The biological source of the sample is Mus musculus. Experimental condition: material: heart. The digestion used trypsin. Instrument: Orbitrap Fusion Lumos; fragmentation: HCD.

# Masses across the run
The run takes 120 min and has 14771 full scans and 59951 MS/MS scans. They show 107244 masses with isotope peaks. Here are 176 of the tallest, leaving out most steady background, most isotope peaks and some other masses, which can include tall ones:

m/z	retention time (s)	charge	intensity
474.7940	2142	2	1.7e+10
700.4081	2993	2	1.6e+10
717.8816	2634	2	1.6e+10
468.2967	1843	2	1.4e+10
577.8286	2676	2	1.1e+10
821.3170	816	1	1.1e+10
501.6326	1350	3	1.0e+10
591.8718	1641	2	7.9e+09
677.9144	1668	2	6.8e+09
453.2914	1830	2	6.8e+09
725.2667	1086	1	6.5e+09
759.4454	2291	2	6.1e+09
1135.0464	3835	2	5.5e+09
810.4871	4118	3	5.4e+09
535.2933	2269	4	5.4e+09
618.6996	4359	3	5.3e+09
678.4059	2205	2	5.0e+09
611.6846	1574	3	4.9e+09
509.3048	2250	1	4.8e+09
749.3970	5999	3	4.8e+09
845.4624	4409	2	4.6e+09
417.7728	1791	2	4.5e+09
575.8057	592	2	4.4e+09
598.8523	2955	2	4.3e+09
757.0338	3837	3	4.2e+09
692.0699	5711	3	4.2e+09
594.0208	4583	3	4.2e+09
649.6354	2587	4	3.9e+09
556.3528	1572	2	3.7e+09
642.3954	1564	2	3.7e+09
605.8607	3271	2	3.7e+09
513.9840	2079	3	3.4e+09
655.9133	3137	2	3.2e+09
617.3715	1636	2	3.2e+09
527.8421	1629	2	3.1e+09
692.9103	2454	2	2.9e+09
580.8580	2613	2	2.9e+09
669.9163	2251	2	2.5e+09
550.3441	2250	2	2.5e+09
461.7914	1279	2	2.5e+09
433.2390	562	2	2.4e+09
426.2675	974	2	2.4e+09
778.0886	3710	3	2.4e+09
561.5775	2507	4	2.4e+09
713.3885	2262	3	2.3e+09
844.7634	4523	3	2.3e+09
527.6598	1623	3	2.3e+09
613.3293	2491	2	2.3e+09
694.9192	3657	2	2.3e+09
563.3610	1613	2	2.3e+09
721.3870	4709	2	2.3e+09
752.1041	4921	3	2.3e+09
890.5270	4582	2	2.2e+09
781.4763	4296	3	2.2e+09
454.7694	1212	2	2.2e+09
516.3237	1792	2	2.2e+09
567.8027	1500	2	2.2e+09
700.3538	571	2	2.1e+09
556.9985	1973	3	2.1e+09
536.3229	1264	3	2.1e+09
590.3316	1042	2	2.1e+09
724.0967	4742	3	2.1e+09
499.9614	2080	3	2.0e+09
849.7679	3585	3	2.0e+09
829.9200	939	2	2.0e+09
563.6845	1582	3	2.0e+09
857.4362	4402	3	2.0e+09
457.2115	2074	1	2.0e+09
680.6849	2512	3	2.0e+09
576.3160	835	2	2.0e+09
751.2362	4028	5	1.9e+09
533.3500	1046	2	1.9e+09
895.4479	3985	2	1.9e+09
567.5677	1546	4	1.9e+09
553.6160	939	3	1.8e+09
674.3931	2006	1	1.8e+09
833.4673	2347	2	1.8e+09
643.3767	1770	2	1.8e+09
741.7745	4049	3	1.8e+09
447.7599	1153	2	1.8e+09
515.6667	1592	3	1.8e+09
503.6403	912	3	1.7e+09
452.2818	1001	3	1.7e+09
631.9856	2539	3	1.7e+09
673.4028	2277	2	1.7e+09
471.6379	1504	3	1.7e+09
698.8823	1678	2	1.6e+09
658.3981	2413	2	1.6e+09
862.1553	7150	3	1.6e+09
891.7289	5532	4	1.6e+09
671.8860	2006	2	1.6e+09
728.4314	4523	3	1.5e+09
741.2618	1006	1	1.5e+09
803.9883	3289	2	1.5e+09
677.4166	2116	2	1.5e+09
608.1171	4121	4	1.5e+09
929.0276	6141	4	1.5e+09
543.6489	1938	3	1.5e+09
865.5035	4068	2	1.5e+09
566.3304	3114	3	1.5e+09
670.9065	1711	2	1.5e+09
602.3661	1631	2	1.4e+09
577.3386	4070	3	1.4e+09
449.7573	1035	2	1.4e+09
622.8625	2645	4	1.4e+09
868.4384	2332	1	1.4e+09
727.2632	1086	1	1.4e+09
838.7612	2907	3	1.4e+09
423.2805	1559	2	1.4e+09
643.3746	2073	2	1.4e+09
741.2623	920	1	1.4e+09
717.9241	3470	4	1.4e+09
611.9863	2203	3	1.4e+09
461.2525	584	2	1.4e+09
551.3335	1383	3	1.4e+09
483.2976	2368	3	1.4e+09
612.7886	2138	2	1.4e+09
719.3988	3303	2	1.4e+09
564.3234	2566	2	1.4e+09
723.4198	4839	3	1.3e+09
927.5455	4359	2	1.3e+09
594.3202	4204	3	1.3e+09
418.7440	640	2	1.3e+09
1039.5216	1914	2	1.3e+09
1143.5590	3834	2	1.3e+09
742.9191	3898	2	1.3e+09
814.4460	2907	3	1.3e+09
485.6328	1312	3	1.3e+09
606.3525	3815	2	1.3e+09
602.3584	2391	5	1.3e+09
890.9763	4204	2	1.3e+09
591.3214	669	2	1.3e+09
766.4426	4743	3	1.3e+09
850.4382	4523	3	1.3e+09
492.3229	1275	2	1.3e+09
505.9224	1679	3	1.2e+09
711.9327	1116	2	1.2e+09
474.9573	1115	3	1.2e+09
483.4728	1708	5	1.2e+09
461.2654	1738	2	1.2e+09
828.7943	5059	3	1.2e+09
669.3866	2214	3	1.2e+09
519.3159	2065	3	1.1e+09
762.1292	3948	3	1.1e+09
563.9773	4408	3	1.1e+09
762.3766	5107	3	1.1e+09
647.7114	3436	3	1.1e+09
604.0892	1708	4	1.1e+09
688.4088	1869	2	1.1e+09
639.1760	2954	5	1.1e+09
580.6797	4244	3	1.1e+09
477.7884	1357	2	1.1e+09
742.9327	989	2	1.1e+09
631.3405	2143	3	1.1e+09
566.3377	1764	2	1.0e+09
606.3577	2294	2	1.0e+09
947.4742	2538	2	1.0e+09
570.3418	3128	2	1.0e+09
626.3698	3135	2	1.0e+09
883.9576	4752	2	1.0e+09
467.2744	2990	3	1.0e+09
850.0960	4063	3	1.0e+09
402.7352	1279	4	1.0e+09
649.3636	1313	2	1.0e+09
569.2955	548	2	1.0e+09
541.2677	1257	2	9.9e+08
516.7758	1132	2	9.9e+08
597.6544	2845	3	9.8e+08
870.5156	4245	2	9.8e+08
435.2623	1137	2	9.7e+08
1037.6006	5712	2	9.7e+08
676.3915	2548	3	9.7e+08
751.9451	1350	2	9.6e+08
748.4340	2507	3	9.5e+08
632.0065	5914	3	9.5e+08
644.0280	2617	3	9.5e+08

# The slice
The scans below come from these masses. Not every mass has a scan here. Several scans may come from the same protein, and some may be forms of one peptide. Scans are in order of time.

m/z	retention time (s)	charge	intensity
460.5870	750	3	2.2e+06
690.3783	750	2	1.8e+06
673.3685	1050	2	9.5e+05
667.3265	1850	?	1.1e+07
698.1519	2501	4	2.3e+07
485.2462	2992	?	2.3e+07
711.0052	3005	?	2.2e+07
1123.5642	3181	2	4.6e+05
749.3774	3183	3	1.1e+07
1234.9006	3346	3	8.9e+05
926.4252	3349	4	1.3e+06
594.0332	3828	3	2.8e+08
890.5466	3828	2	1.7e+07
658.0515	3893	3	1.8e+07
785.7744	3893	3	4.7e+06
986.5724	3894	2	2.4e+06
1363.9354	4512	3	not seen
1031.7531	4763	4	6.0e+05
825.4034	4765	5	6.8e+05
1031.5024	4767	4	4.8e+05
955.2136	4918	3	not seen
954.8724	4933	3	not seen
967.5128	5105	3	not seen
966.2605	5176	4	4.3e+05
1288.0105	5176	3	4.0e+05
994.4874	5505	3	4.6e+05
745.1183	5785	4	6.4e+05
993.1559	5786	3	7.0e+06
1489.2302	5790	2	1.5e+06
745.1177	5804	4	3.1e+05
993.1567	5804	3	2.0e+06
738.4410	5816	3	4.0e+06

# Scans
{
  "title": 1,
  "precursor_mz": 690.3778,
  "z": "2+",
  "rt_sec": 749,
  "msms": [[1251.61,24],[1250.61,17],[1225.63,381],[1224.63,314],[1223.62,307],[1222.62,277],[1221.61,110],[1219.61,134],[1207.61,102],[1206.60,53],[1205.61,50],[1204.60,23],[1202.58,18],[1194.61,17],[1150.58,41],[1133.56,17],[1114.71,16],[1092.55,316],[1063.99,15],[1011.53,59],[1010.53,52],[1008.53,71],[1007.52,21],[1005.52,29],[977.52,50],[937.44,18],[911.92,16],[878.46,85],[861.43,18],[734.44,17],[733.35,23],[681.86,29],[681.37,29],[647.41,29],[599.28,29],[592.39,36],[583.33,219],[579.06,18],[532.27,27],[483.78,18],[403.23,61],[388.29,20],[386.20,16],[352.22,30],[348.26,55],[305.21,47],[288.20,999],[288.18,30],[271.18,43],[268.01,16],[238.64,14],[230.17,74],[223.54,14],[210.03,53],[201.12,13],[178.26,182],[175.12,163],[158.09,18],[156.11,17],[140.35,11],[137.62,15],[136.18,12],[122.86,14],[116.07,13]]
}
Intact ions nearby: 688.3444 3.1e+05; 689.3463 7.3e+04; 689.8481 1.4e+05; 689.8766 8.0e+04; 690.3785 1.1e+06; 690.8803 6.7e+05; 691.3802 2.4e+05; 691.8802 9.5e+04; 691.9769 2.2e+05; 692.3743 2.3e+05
What each peak is:
175.12	y1
288.20	y2
403.23	y3
532.27	y4
733.35	y6
583.33	y7^2
647.41	b3
734.44	b4
977.52	b6
1092.55	b7
158.09	y1-NH3
271.18	y2-NH3
386.20	y3-NH3
681.37	precursor-H2O^2
681.86	precursor-NH3^2
305.21	cleaved tag
Call: VDK[+304.2071]SNEDLR, probability 99%

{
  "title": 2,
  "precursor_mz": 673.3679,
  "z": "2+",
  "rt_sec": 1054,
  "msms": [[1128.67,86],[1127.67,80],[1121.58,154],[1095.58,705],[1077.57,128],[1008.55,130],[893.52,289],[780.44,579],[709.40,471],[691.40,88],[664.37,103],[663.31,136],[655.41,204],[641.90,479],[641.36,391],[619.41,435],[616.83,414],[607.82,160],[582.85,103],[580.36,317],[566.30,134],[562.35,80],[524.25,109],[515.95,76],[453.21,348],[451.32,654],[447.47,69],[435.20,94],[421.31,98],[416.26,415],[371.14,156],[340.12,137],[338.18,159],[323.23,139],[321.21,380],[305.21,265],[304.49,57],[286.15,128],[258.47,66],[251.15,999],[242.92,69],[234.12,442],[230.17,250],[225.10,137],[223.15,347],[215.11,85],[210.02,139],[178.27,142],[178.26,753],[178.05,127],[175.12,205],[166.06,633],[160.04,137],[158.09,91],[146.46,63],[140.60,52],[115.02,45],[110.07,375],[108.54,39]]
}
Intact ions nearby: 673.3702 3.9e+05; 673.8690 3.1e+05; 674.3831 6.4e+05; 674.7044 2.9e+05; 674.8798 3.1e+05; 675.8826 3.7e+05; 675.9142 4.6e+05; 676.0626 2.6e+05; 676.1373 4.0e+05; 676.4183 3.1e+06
What each peak is:
451.32	y1
580.36	y2
709.40	y3
780.44	y4
893.52	y5
1008.55	y6
1095.58	y7
616.83	y8^2
251.15	b2
338.18	b3
453.21	b4
566.30	b5
562.35	y2-H2O
691.40	y3-H2O
1077.57	y7-H2O
607.82	y8-H2O^2
435.20	b4-H2O
223.15	a2
664.37	precursor-H2O^2
225.10	int. HS
340.12	int. HSD
110.07	immonium H
305.21	cleaved tag
Call: IHSDLAEEK[+304.2071], probability 99%

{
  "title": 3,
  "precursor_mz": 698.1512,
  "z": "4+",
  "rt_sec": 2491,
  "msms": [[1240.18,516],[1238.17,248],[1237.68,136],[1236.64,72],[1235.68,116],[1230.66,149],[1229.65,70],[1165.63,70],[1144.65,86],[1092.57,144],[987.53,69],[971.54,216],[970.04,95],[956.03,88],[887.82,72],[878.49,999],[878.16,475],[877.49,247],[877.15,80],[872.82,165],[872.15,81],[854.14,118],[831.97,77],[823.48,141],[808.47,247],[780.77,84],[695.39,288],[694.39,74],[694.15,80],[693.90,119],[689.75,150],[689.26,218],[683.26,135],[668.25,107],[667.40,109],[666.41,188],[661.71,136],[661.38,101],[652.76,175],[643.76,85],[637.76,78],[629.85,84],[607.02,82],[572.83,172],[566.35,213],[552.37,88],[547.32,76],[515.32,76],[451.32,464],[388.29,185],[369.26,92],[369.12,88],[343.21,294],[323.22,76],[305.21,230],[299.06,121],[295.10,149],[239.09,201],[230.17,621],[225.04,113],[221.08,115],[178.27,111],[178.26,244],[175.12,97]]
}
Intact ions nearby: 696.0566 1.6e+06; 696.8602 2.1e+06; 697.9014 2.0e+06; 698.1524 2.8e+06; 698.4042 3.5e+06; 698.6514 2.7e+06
What each peak is:
451.32	y1
566.35	y2
695.39	y3
808.47	y4
971.54	y5
823.48	y8^2
369.26	b1^2
515.32	b3^2
1144.65	b4
572.83	b4^2
629.85	b5^2
607.02	b7^3
661.38	b8^3
693.90	precursor-NH3^4
305.21	cleaved tag
661.71	b8^3 isotope
694.15	precursor-NH3^4 isotope
Call: [+304.2071]-K[+304.2071]YEDNQK[+304.2071]YLEDK[+304.2071], probability 99%

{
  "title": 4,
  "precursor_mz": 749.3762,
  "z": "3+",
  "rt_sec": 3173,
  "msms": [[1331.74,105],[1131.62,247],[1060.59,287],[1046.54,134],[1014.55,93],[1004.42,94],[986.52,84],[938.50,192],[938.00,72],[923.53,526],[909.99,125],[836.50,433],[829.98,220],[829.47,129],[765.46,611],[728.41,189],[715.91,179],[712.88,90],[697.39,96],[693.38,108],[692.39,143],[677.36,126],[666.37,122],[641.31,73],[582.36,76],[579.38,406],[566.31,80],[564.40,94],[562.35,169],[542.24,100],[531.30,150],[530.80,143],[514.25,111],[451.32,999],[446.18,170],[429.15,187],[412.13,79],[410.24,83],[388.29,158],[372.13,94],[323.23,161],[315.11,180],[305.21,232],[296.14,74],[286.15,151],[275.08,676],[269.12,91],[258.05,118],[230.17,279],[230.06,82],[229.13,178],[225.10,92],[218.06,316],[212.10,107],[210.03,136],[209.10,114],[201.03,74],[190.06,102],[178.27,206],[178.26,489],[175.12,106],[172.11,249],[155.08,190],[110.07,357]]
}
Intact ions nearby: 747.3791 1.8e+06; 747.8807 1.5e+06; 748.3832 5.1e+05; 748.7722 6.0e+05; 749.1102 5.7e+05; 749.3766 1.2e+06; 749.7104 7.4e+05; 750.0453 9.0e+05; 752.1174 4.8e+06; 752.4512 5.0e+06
What each peak is:
451.32	y1
579.38	y2
765.46	y3
836.50	y4
923.53	y5
1060.59	y6
530.80	y6^2
1131.62	y7
566.31	y7^2
1331.74	y9
666.37	y9^2
715.91	y10^2
829.47	y13^2
938.00	y15^2
986.52	y16^2
218.06	b2
275.08	b3
372.13	b4
429.15	b5
562.35	y2-NH3
410.24	y4-NH3^2
190.06	a2
155.08	int. GP
209.10	int. AH
212.10	int. GGP
225.10	int. HS
269.12	int. GGPG
296.14	int. AHS
315.11	int. PGC[+57.0215]
542.24	int. PGC[+57.0215]GGL
110.07	immonium H
305.21	cleaved tag
531.30	y6^2 isotope
829.98	y13^2 isotope
Call: C[+57.0215]GGPGC[+57.0215]GGLVTVAHSAWQK[+304.2071], probability 99%

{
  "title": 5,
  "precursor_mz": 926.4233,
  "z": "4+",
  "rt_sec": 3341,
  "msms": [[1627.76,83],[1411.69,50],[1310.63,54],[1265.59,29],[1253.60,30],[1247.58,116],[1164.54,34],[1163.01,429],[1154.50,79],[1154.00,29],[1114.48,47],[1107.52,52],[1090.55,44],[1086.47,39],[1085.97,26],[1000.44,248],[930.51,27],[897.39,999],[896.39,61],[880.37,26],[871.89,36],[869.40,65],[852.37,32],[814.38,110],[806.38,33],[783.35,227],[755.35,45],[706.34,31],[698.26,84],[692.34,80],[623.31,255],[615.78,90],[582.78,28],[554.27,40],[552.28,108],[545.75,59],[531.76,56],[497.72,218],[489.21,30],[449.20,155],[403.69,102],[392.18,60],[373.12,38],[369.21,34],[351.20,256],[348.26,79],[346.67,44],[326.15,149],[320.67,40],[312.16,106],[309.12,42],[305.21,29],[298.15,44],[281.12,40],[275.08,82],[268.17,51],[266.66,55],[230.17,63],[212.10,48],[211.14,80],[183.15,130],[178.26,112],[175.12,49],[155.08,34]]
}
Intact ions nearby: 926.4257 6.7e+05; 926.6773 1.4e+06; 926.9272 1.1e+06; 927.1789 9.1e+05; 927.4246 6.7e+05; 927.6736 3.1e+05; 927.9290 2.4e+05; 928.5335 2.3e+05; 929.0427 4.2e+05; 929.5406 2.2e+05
What each peak is:
175.12	y1
930.51	y4
1090.55	y5
1253.60	y6
1310.63	y7
1411.69	y8
706.34	y8^2
1627.76	y10
814.38	y10^2
871.89	y11^2
1000.44	y13^2
1085.97	y15^2
1114.48	y16^2
1163.01	y17^2
552.28	b2
623.31	b3
783.35	b4
897.39	b5
1107.52	b7
1164.54	b8
1265.59	b9
1154.00	y17-H2O^2
1154.50	y17-NH3^2
880.37	b5-NH3
1247.58	b9-H2O
755.35	a4
869.40	a5
155.08	int. PG
183.15	int. PL-CO
211.14	int. PL
212.10	int. NP
268.17	int. PLG
275.08	int. C[+57.0215]N
326.15	int. PGGN
369.21	int. PLGT
373.12	int. PC[+57.0215]D
305.21	cleaved tag
1086.47	y15^2 isotope
Call: [+304.2071]-SC[+57.0215]AC[+57.0215]NPLGTIPGGNPC[+57.0215]DSETGYC[+57.0215]YC[+57.0215]K[+304.2071]R, probability 99%

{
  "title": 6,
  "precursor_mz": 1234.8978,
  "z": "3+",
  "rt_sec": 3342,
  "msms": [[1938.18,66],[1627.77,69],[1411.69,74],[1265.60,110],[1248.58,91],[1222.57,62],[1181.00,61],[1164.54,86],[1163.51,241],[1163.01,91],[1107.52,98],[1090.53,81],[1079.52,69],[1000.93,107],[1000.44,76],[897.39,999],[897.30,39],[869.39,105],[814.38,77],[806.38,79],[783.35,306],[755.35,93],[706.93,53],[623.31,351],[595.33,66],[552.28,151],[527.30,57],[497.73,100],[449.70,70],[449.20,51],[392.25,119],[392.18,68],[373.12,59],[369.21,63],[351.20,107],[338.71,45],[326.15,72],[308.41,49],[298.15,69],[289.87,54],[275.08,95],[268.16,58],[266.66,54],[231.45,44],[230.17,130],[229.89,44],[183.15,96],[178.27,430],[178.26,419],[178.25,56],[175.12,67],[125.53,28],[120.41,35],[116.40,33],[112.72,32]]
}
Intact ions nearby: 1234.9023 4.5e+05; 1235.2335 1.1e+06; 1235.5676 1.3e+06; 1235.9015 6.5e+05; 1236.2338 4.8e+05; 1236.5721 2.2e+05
The same neutral mass as scan 5, at another charge and at about the same time. Shared peaks include scan 5's b9, y1, y5, y8, y10, y10^2, y13^2 and y17^2.
What each peak is:
175.12	y1
1090.53	y5
1411.69	y8
1627.77	y10
814.38	y10^2
1000.44	y13^2
1163.01	y17^2
392.25	b1
552.28	b2
623.31	b3
783.35	b4
897.39	b5
1107.52	b7
1164.54	b8
1265.60	b9
1248.58	b9-NH3
595.33	a3
755.35	a4
869.39	a5
268.16	int. PLG
275.08	int. C[+57.0215]N
326.15	int. PGGN
369.21	int. PLGT
373.12	int. PC[+57.0215]D
1163.51	y17^2 isotope
Call: [+304.2071]-SC[+57.0215]AC[+57.0215]NPLGTIPGGNPC[+57.0215]DSETGYC[+57.0215]YC[+57.0215]K[+304.2071]R, probability 99%

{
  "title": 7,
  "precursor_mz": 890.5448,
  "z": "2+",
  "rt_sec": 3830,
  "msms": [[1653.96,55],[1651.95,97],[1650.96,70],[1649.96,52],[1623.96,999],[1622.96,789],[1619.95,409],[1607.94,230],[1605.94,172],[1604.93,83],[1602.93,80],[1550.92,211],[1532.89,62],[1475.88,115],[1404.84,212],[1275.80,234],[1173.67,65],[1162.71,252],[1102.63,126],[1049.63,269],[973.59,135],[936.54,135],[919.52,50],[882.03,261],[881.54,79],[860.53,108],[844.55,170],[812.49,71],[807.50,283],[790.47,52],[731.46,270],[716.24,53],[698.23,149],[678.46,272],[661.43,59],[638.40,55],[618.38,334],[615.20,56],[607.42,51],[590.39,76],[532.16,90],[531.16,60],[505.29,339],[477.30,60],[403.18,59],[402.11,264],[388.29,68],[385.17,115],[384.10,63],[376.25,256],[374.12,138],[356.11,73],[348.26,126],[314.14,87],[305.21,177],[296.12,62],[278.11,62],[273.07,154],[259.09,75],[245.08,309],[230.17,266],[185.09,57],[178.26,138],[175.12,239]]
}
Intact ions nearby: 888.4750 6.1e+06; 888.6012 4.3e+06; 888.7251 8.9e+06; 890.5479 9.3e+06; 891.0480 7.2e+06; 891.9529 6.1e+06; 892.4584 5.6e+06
What each peak is:
175.12	y1
607.42	y2
678.46	y3
807.50	y4
936.54	y5
1049.63	y6
1162.71	y7
1275.80	y8
638.40	y8^2
1404.84	y9
376.25	b1
505.29	b2
618.38	b3
731.46	b4
844.55	b5
973.59	b6
1102.63	b7
1173.67	b8
661.43	y3-NH3
790.47	y4-NH3
919.52	y5-NH3
348.26	a1
477.30	a2
590.39	a3
881.54	precursor-H2O^2
882.03	precursor-NH3^2
259.09	int. EE
305.21	cleaved tag
Call: [+304.2071]-AELLLEEAK[+304.2071]R, probability 99%

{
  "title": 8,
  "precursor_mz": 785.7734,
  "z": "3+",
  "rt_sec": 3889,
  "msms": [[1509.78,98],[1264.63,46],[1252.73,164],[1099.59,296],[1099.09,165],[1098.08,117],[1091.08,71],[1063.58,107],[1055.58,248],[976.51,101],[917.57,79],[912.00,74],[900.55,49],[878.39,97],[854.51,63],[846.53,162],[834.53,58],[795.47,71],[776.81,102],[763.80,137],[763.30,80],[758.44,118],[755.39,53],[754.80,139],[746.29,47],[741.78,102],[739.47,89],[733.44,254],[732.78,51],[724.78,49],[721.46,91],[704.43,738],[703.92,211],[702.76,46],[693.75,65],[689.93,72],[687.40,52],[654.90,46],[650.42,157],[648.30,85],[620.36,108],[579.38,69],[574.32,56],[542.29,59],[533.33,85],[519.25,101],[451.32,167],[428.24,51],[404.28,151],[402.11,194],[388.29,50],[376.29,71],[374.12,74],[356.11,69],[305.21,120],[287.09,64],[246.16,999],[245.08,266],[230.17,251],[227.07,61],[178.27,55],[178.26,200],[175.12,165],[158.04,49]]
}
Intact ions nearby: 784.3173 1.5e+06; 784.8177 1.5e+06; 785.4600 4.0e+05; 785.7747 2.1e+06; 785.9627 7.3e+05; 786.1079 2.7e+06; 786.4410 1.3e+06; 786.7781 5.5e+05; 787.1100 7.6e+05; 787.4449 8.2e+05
What each peak is:
175.12	y1
246.16	y2
519.25	y5
648.30	y6
878.39	y8
1509.78	y11
755.39	y11^2
912.00	y14^2
976.51	y15^2
404.28	b1
533.33	b2
620.36	b3
733.44	b4
846.53	b5
917.57	b6
739.47	b8^2
854.51	b10^2
1055.58	b14^2
376.29	a1
305.21	cleaved tag
Call: [+304.2071]-VESLIAQK[+304.2071]TEESADAR, probability 99%

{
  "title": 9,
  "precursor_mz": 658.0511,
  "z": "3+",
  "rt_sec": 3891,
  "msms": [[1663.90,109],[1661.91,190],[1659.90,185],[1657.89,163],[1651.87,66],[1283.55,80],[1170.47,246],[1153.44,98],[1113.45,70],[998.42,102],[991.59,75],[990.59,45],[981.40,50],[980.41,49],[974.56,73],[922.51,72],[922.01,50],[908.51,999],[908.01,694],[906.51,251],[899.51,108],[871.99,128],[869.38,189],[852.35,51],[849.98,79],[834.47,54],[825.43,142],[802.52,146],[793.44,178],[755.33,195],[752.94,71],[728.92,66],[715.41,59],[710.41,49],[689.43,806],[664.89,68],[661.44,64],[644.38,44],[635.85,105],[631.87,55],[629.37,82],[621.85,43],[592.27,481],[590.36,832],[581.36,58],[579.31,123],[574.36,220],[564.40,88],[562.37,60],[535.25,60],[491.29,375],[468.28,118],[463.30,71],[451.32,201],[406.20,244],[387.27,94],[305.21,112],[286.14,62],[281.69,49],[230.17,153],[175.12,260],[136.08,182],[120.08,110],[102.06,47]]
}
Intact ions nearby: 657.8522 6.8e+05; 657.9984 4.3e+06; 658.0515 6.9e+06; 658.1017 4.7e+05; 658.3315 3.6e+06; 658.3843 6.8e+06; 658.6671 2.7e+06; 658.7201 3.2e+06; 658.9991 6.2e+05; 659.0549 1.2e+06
What each peak is:
175.12	y1
387.27	y3
644.38	y5
715.41	y6
574.36	y7^2
631.87	y8^2
752.94	y10^2
468.28	b1
581.36	b2
710.41	b3
825.43	b4
629.37	b5^2
664.89	b6^2
728.92	b7^2
793.44	b8^2
849.98	b9^2
102.06	immonium E
136.08	immonium Y
305.21	cleaved tag
Call: [+304.2071]-YLEDK[+304.2071]AQELVR, probability 99%
Apparently also in the isolation window: [+304.2071]-WVVIGDENYGEGSSR (3+), giving y4 406.20, y5 535.25, b2 590.36, y6 592.27, b3 689.43, y7 755.33, b4 802.52, y8 869.38, b6 974.56, y9 998.42, y10 1113.45, y11 1170.47, y12 1283.55

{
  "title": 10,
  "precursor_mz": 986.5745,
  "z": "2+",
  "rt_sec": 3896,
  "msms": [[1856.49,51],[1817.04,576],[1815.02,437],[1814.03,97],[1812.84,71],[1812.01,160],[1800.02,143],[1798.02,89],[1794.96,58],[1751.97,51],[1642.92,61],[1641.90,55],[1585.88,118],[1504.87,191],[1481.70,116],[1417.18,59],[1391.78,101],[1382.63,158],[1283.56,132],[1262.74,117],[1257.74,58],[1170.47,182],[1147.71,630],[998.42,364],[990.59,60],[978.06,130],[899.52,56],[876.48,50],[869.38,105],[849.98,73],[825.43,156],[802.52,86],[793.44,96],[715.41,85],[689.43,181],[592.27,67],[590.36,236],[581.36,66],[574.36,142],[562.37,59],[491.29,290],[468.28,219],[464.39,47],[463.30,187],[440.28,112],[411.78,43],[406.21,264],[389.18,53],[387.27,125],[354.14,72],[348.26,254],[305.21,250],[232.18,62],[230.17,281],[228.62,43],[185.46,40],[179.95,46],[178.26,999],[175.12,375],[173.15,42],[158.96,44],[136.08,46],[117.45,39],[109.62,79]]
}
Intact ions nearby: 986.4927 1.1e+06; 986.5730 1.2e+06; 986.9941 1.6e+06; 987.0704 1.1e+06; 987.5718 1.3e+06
The same neutral mass as scan 9, in a different charge state and at about the same time. Shared peaks include that scan's b2, b4, b8^2, b9^2, y1, y3, y6 and y7^2.
What each peak is:
175.12	y1
387.27	y3
715.41	y6
1147.71	y7
574.36	y7^2
1262.74	y8
1391.78	y9
1504.87	y10
468.28	b1
581.36	b2
825.43	b4
1257.74	b5
1585.88	b8
793.44	b8^2
849.98	b9^2
1798.02	b10
899.52	b10^2
440.28	a1
978.06	precursor-NH3^2
136.08	immonium Y
305.21	cleaved tag
Call: [+304.2071]-YLEDK[+304.2071]AQELVR, probability 99%
Apparently also in the isolation window: [+304.2071]-WVVIGDENYGEGSSR (2+), giving y4 406.21, b2 590.36, y6 592.27, b3 689.43, b4 802.52, y8 869.38, y9 998.42, y11 1170.47, y12 1283.56, y13 1382.63, y14 1481.70

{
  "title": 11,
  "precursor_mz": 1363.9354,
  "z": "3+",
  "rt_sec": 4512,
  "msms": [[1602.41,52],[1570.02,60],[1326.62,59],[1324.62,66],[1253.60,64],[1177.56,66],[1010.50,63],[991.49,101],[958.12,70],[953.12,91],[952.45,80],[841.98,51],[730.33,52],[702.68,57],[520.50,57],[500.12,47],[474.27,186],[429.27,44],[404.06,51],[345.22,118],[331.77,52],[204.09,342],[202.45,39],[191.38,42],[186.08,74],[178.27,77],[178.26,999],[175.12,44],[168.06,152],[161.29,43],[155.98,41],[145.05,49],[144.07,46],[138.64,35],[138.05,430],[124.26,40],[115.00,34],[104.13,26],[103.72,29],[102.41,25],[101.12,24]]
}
What each peak is: no ion series assigned
Call: unknown

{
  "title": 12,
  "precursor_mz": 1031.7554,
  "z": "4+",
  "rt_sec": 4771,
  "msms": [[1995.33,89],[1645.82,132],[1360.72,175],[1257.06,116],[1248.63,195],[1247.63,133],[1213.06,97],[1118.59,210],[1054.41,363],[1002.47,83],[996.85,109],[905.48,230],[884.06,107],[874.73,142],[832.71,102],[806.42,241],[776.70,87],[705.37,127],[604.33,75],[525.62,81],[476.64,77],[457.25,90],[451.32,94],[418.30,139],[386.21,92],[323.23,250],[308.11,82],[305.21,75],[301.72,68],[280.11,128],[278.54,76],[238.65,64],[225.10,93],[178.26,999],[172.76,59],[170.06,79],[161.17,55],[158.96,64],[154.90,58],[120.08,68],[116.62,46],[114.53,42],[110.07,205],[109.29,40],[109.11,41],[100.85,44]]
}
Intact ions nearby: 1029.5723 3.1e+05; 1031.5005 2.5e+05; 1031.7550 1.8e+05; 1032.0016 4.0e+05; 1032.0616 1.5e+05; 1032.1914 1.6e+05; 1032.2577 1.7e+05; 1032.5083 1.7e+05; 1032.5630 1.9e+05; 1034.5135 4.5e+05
What each peak is:
386.21	y3
457.25	y4
705.37	y6
806.42	y7
905.48	y8
1118.59	y10
1247.63	y11
1360.72	y12
110.07	immonium H
120.08	immonium F
305.21	cleaved tag
1248.63	y11 isotope
Call: [+304.2071]-C[+57.0215]FIC[+57.0215]DSRDPYHETLNPDSHLIENVVTTFAPNR selected as M+2, probability 85%; something unlisted, probability 15%

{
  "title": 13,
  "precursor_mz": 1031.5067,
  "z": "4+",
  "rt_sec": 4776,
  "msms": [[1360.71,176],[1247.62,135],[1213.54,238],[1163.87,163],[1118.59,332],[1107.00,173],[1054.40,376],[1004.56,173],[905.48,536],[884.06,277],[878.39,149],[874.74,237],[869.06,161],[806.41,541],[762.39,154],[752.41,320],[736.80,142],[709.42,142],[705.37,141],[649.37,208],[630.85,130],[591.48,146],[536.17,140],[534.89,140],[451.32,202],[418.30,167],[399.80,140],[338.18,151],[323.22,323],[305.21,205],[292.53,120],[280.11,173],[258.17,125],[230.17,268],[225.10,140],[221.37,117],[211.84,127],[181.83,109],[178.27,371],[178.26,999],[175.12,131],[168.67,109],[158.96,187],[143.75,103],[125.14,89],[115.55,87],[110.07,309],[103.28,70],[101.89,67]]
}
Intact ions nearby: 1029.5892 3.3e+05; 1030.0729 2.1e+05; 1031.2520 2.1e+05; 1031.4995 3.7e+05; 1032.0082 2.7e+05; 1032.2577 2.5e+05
What each peak is:
175.12	y1
705.37	y6
806.41	y7
905.48	y8
1004.56	y9
1118.59	y10
1247.62	y11
1360.71	y12
878.39	b11^2
1107.00	b15^2
338.18	int. SHL
110.07	immonium H
305.21	cleaved tag
Call: [+304.2071]-C[+57.0215]FIC[+57.0215]DSRDPYHETLNPDSHLIENVVTTFAPNR selected as M+1, probability 90%

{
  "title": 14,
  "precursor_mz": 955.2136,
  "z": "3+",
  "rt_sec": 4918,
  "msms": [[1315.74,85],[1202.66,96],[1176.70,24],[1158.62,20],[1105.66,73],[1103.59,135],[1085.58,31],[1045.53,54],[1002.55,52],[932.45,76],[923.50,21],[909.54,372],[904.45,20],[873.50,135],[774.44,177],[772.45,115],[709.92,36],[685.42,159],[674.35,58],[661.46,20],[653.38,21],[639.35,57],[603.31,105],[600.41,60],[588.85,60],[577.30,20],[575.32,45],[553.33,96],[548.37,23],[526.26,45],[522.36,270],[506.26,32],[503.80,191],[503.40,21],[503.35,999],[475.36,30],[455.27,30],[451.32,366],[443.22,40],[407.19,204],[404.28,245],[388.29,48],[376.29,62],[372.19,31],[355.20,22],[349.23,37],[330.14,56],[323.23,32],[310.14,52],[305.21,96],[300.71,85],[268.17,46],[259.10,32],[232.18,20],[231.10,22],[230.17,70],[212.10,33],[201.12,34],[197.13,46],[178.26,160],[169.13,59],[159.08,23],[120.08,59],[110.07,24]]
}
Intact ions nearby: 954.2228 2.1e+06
What each peak is:
451.32	y1
522.36	y2
685.42	y3
772.45	y4
873.50	y5
1002.55	y6
1103.59	y7
1202.66	y8
1315.74	y9
404.28	b1
503.35	b2
600.41	b3
909.54	b6
1105.66	b8
1176.70	b9
1085.58	y7-H2O
376.29	a1
475.36	a2
159.08	int. AS
169.13	int. VP-CO
197.13	int. VP
201.12	int. VT
231.10	int. TE
259.10	int. SGN
268.17	int. PVA
310.14	int. PPD
330.14	int. ASGN
355.20	int. PVAS
372.19	int. SGNI
407.19	int. PPPD
506.26	int. PPDPV
526.26	int. PVASGN
577.30	int. PPDPVA
603.31	int. PPPDPV
305.21	cleaved tag
Call: [+304.2071]-VVPPPDPVASGNIIVTETSYAK[+304.2071] selected as M+1, probability 99%

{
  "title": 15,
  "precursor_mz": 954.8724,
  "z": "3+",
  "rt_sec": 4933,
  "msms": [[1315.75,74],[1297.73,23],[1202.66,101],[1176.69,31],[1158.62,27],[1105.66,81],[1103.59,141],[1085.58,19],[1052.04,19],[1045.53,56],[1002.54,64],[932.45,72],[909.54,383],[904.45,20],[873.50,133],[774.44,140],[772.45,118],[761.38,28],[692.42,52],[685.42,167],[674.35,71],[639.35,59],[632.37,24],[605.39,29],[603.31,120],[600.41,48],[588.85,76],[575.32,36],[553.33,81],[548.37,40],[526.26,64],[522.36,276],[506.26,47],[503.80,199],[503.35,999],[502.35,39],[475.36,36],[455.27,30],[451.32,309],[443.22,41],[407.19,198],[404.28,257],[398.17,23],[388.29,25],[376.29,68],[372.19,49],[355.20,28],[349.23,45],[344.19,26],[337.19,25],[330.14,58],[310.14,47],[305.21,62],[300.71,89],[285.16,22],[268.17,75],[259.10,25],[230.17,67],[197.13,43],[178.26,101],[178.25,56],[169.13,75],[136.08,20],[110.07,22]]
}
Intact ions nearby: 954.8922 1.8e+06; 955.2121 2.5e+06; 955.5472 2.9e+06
What each peak is:
451.32	y1
522.36	y2
685.42	y3
772.45	y4
873.50	y5
1002.54	y6
1103.59	y7
1202.66	y8
1315.75	y9
404.28	b1
503.35	b2
600.41	b3
909.54	b6
1105.66	b8
1176.69	b9
1085.58	y7-H2O
1297.73	y9-H2O
376.29	a1
475.36	a2
169.13	int. VP-CO
197.13	int. VP
259.10	int. SGN
268.17	int. PVA
285.16	int. GNI
310.14	int. PPD
330.14	int. ASGN
355.20	int. PVAS
372.19	int. SGNI
407.19	int. PPPD
506.26	int. PPDPV
526.26	int. PVASGN
603.31	int. PPPDPV
136.08	immonium Y
305.21	cleaved tag
Call: [+304.2071]-VVPPPDPVASGNIIVTETSYAK[+304.2071], probability 99%

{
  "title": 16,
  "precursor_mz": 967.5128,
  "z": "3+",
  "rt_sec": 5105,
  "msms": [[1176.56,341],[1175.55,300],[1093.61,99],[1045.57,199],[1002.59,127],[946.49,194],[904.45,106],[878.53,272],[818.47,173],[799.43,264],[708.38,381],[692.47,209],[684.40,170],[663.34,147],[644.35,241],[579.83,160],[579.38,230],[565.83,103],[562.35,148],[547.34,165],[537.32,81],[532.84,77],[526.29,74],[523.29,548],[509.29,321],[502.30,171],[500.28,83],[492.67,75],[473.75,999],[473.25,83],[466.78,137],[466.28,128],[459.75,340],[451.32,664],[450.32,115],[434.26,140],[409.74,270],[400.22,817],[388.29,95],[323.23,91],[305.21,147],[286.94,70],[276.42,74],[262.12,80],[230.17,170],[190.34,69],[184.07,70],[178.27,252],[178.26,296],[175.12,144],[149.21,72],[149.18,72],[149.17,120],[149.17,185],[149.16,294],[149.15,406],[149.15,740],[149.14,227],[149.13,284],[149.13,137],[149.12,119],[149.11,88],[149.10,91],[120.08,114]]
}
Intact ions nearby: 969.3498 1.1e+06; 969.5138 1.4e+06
What each peak is:
451.32	y1
579.38	y2
692.47	y3
878.53	y5
1093.61	y7
434.26	b1
547.34	b2
684.40	b3
799.43	b4
400.22	b4^2
946.49	b5
473.75	b5^2
1045.57	b6
523.29	b6^2
579.83	b7^2
644.35	b8^2
708.38	b9^2
904.45	b12^2
562.35	y2-NH3
262.12	int. FN
120.08	immonium F
305.21	cleaved tag
Call: [+304.2071]-EIHDFVLEQFNMSQGELQK[+304.2071], probability 99%

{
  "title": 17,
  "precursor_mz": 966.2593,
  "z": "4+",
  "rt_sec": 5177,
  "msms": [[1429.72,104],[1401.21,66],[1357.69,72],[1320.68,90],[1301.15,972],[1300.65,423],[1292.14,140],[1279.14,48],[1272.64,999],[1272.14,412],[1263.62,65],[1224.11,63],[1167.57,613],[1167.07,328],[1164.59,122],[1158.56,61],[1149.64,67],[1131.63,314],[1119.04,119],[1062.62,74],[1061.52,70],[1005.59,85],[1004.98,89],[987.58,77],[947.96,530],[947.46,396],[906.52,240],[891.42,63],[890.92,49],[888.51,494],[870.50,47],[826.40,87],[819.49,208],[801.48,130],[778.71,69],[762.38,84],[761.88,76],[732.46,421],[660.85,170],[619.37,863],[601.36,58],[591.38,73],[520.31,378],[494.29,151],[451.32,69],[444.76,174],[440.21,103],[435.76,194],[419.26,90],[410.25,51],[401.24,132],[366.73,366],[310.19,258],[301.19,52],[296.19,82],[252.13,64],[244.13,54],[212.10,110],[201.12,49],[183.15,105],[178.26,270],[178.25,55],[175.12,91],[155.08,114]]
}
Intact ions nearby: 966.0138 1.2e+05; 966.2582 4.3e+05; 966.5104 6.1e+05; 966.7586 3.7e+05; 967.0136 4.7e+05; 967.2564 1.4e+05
What each peak is:
175.12	y1
1164.59	y11
1320.68	y12
660.85	y12^2
761.88	y14^2
826.40	y15^2
890.92	y16^2
947.46	y17^2
1004.98	y18^2
1061.52	y19^2
1167.07	y21^2
1272.14	y23^2
1300.65	y24^2
419.26	b1
520.31	b2
619.37	b3
732.46	b4
819.49	b5
906.52	b6
1005.59	b7
1062.62	b8
1149.64	b9
1158.56	y21-NH3^2
1263.62	y23-NH3^2
1292.14	y24-NH3^2
601.36	b3-H2O
801.48	b5-H2O
888.51	b6-H2O
987.58	b7-H2O
1131.63	b9-H2O
591.38	a3
155.08	int. GP
201.12	int. TV
212.10	int. PN
244.13	int. SVG
401.24	int. TVLS
440.21	int. PNLD
762.38	y14^2 isotope
891.42	y16^2 isotope
947.96	y17^2 isotope
1167.57	y21^2 isotope
1272.64	y23^2 isotope
1301.15	y24^2 isotope
Call: [+304.2071]-NTVLSSVGSIGPLPNLDLEESDRPNSTITTSSTR, probability 99%

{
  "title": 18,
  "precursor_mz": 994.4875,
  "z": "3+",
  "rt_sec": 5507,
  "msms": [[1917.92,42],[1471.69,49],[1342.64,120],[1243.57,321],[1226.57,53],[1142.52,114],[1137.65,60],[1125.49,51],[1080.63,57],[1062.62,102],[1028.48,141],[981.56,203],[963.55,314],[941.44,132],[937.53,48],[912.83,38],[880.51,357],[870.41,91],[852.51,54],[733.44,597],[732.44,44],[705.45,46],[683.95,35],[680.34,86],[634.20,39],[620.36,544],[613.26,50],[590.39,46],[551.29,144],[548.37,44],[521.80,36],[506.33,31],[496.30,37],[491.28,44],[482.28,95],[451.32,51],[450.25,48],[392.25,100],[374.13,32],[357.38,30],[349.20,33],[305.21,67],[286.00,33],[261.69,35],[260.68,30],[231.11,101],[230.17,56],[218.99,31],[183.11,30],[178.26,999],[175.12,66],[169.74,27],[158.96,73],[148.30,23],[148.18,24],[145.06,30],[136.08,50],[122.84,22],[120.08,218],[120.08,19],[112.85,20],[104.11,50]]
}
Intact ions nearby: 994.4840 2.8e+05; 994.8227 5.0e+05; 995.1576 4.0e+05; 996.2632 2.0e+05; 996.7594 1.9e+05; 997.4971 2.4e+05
What each peak is:
175.12	y1
450.25	y3
551.29	y4
680.34	y5
870.41	y6
941.44	y7
1028.48	y8
1142.52	y9
1243.57	y10
1342.64	y11
1471.69	y12
392.25	b1
620.36	b3
733.44	b4
880.51	b5
981.56	b6
1080.63	b7
1137.65	b8
1125.49	y9-NH3
963.55	b6-H2O
1062.62	b7-H2O
705.45	a4
852.51	a5
145.06	int. GS
120.08	immonium F
305.21	cleaved tag
Call: [+304.2071]-SLDIFTVGGSGDGEVTNSAW[+3.9949]ETFQR, probability 90%

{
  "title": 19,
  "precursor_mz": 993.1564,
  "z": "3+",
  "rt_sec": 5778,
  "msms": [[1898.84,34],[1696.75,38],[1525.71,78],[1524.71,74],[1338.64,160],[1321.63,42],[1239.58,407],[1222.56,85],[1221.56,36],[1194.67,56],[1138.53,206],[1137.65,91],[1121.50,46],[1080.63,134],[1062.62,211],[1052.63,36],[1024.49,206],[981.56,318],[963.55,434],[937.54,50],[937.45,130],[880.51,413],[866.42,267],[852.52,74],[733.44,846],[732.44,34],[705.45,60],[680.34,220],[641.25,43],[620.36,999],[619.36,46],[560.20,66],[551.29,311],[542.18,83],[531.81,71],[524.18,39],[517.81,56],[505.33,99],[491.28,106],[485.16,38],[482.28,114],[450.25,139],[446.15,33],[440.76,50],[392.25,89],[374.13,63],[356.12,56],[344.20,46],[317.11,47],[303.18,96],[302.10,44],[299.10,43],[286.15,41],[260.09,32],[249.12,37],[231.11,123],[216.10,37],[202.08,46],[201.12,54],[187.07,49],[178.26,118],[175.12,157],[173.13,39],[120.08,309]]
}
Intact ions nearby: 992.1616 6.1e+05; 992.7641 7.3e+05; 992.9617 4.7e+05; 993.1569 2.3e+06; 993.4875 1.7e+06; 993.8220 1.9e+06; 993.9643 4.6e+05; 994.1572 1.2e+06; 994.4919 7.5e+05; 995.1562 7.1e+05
Relative to scan 18, this peptide measures about 3.99 Da lighter. Shared peaks include scan 18's b5, b6, b7, b8, y1, y3, y4 and y5. Moved by the same mass: scan 18's y6 to 866.42, y7 to 937.45, y8 to 1024.49, y9 to 1138.53, y10 to 1239.58.
What each peak is:
175.12	y1
303.18	y2
450.25	y3
551.29	y4
680.34	y5
866.42	y6
937.45	y7
1024.49	y8
1138.53	y9
1239.58	y10
1338.64	y11
1524.71	y13
1696.75	y15
392.25	b1
505.33	b2
620.36	b3
733.44	b4
880.51	b5
981.56	b6
1080.63	b7
1137.65	b8
1194.67	b9
286.15	y2-NH3
1121.50	y9-NH3
1221.56	y10-H2O
1222.56	y10-NH3
963.55	b6-H2O
1062.62	b7-H2O
705.45	a4
852.52	a5
1052.63	a7
173.13	int. TV-CO
187.07	int. GE
201.12	int. TV
202.08	int. NS
216.10	int. TN
231.11	int. FT-H2O
249.12	int. FT
260.09	int. SGD
302.10	int. DGE
317.11	int. GSGD
120.08	immonium F
1525.71	y13 isotope
Call: [+304.2071]-SLDIFTVGGSGDGEVTNSAWETFQR, probability 99%

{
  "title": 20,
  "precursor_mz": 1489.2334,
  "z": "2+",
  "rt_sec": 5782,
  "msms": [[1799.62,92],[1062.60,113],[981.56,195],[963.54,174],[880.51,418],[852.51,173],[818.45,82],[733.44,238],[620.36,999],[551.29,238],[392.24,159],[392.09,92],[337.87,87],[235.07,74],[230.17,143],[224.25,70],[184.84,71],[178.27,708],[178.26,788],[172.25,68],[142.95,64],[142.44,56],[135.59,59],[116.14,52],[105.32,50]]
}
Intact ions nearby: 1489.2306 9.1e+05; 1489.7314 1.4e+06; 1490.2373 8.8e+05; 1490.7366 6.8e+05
The same neutral mass as scan 19, in a different charge state and at about the same time. Recurring here: scan 19's b1, b3, b4, b5, b6 and y4.
What each peak is:
551.29	y4
392.24	b1
620.36	b3
733.44	b4
880.51	b5
981.56	b6
963.54	b6-H2O
852.51	a5
Call: [+304.2071]-SLDIFTVGGSGDGEVTNSAWETFQR, probability 90%

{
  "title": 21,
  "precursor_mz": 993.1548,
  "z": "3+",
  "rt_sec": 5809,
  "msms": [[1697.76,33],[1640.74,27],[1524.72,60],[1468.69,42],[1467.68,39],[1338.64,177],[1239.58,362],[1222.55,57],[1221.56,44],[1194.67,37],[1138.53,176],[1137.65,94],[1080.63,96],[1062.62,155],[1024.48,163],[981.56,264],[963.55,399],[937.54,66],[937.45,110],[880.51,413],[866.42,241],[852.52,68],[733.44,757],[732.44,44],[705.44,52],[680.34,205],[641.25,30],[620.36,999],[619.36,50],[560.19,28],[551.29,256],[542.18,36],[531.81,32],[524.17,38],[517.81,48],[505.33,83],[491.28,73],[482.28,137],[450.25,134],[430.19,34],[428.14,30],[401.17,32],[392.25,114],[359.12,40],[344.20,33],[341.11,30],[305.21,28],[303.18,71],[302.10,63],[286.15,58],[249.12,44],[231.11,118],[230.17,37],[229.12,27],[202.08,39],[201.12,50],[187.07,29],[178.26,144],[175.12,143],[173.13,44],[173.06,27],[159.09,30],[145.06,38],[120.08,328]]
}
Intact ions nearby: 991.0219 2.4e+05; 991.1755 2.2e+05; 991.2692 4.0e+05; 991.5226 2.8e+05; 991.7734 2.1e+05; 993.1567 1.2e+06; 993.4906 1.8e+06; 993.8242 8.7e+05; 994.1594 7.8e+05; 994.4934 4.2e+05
The same precursor as scan 19. Shared peaks include that scan's y5, y6, y7, y8, y9, y10, y11 and y13.
What each peak is:
175.12	y1
303.18	y2
450.25	y3
551.29	y4
680.34	y5
866.42	y6
937.45	y7
1024.48	y8
1138.53	y9
1239.58	y10
1338.64	y11
1467.68	y12
1524.72	y13
392.25	b1
505.33	b2
620.36	b3
733.44	b4
880.51	b5
981.56	b6
1080.63	b7
1137.65	b8
1194.67	b9
286.15	y2-NH3
1221.56	y10-H2O
1222.55	y10-NH3
963.55	b6-H2O
1062.62	b7-H2O
705.44	a4
852.52	a5
145.06	int. GS
173.06	int. GD
173.13	int. TV-CO
187.07	int. GE
201.12	int. TV
202.08	int. NS
229.12	int. LD
231.11	int. FT-H2O
249.12	int. FT
302.10	int. DGE
359.12	int. GDGE
401.17	int. DGEV
120.08	immonium F
159.09	immonium W
305.21	cleaved tag
1468.69	y12 isotope
Call: [+304.2071]-SLDIFTVGGSGDGEVTNSAWETFQR, probability 99%

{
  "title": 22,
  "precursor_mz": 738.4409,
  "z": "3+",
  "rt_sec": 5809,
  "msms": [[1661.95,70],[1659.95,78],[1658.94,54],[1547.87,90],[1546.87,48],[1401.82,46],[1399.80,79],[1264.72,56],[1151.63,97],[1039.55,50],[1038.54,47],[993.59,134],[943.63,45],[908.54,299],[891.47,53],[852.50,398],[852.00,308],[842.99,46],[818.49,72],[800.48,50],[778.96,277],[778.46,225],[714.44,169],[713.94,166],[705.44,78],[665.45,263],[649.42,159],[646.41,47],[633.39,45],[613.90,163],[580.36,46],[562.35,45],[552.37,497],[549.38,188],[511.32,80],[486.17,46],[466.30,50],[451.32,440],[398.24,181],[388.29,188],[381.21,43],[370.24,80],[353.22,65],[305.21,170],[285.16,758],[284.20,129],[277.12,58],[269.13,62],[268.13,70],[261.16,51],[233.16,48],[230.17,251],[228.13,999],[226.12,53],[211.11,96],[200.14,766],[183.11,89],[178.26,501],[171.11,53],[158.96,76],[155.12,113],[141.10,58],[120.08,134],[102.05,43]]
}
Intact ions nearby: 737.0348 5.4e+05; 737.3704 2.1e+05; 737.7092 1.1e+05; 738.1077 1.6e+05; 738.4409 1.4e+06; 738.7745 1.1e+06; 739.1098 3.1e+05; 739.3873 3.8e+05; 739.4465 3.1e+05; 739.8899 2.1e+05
What each peak is:
451.32	y1
552.37	y2
665.45	y3
549.38	y4^2
613.90	y5^2
649.42	y6^2
713.94	y7^2
778.46	y8^2
852.00	y9^2
908.54	y10^2
993.59	y12^2
228.13	b2
285.16	b3
398.24	b4
511.32	b5
1661.95	b12
842.99	y9-H2O^2
211.11	b2-NH3
268.13	b3-NH3
381.21	b4-NH3
200.14	a2
370.24	a4
171.11	int. IG
233.16	int. LF-CO
261.16	int. LF
277.12	int. FE
284.20	int. IGI
562.35	int. EK[+304.2071]
633.39	int. AEK[+304.2071]
102.05	immonium E
120.08	immonium F
305.21	cleaved tag
714.44	y7^2 isotope
778.96	y8^2 isotope
852.50	y9^2 isotope
Call: NIGILFEEAEK[+304.2071]LTK[+304.2071], probability 99%

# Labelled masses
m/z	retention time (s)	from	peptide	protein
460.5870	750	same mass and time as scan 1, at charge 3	VDK[+304.2071]SNEDLR	Lamb1
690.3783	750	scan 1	VDK[+304.2071]SNEDLR	Lamb1
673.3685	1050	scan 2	IHSDLAEEK[+304.2071]	Dsg2
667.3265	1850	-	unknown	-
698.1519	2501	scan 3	[+304.2071]-K[+304.2071]YEDNQK[+304.2071]YLEDK[+304.2071]	Lamb1
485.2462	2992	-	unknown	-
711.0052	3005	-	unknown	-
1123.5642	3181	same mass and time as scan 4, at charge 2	C[+57.0215]GGPGC[+57.0215]GGLVTVAHSAWQK[+304.2071]	Lamb1
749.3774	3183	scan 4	C[+57.0215]GGPGC[+57.0215]GGLVTVAHSAWQK[+304.2071]	Lamb1
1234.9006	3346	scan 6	[+304.2071]-SC[+57.0215]AC[+57.0215]NPLGTIPGGNPC[+57.0215]DSETGYC[+57.0215]YC[+57.0215]K[+304.2071]R	Lamb1
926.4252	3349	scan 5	[+304.2071]-SC[+57.0215]AC[+57.0215]NPLGTIPGGNPC[+57.0215]DSETGYC[+57.0215]YC[+57.0215]K[+304.2071]R	Lamb1
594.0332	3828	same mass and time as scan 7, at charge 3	[+304.2071]-AELLLEEAK[+304.2071]R	Lamb1
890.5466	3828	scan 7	[+304.2071]-AELLLEEAK[+304.2071]R	Lamb1
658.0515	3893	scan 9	[+304.2071]-YLEDK[+304.2071]AQELVR	Lamb1
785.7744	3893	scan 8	[+304.2071]-VESLIAQK[+304.2071]TEESADAR	Lamb1
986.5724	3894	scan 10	[+304.2071]-YLEDK[+304.2071]AQELVR	Lamb1
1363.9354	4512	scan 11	unknown	-
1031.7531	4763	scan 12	[+304.2071]-C[+57.0215]FIC[+57.0215]DSRDPYHETLNPDSHLIENVVTTFAPNR selected as M+2	Lamb1
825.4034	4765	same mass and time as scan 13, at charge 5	[+304.2071]-C[+57.0215]FIC[+57.0215]DSRDPYHETLNPDSHLIENVVTTFAPNR selected as M+1	Lamb1
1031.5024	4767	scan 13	[+304.2071]-C[+57.0215]FIC[+57.0215]DSRDPYHETLNPDSHLIENVVTTFAPNR selected as M+1	Lamb1
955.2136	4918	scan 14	[+304.2071]-VVPPPDPVASGNIIVTETSYAK[+304.2071] selected as M+1	Dsg2
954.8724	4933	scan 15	[+304.2071]-VVPPPDPVASGNIIVTETSYAK[+304.2071]	Dsg2
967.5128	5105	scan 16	[+304.2071]-EIHDFVLEQFNMSQGELQK[+304.2071]	Pi4ka
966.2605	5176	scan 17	[+304.2071]-NTVLSSVGSIGPLPNLDLEESDRPNSTITTSSTR	Dsg2
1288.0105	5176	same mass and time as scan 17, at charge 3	[+304.2071]-NTVLSSVGSIGPLPNLDLEESDRPNSTITTSSTR	Dsg2
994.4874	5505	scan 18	[+304.2071]-SLDIFTVGGSGDGEVTNSAW[+3.9949]ETFQR	Lamb1
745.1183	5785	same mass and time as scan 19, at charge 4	[+304.2071]-SLDIFTVGGSGDGEVTNSAWETFQR	Lamb1
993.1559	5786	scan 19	[+304.2071]-SLDIFTVGGSGDGEVTNSAWETFQR	Lamb1
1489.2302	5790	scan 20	[+304.2071]-SLDIFTVGGSGDGEVTNSAWETFQR	Lamb1
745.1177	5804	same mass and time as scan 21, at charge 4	[+304.2071]-SLDIFTVGGSGDGEVTNSAWETFQR	Lamb1
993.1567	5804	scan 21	[+304.2071]-SLDIFTVGGSGDGEVTNSAWETFQR	Lamb1
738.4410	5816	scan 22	NIGILFEEAEK[+304.2071]LTK[+304.2071]	Lamb1

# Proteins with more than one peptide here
- Scans 1, 3, 4, 5, 6, 7, 8, 9, 10, 12, 13, 18, 19, 20, 21 and 22: 10 peptides of Laminin subunit beta-1 (Lamb1, P02469). These scans cover residues 76-107, 457-483, 712-736, 1245-1258, 1425-1443, 1493-1501, 1571-1580, 1701-1716 and 1746-1763 of its 1786 residues.
- Scans 2, 14, 15 and 17: 3 peptides of Desmoglein-2 (Dsg2, O55111). These scans cover residues 78-86, 924-945 and 1077-1110 of its 1122 residues.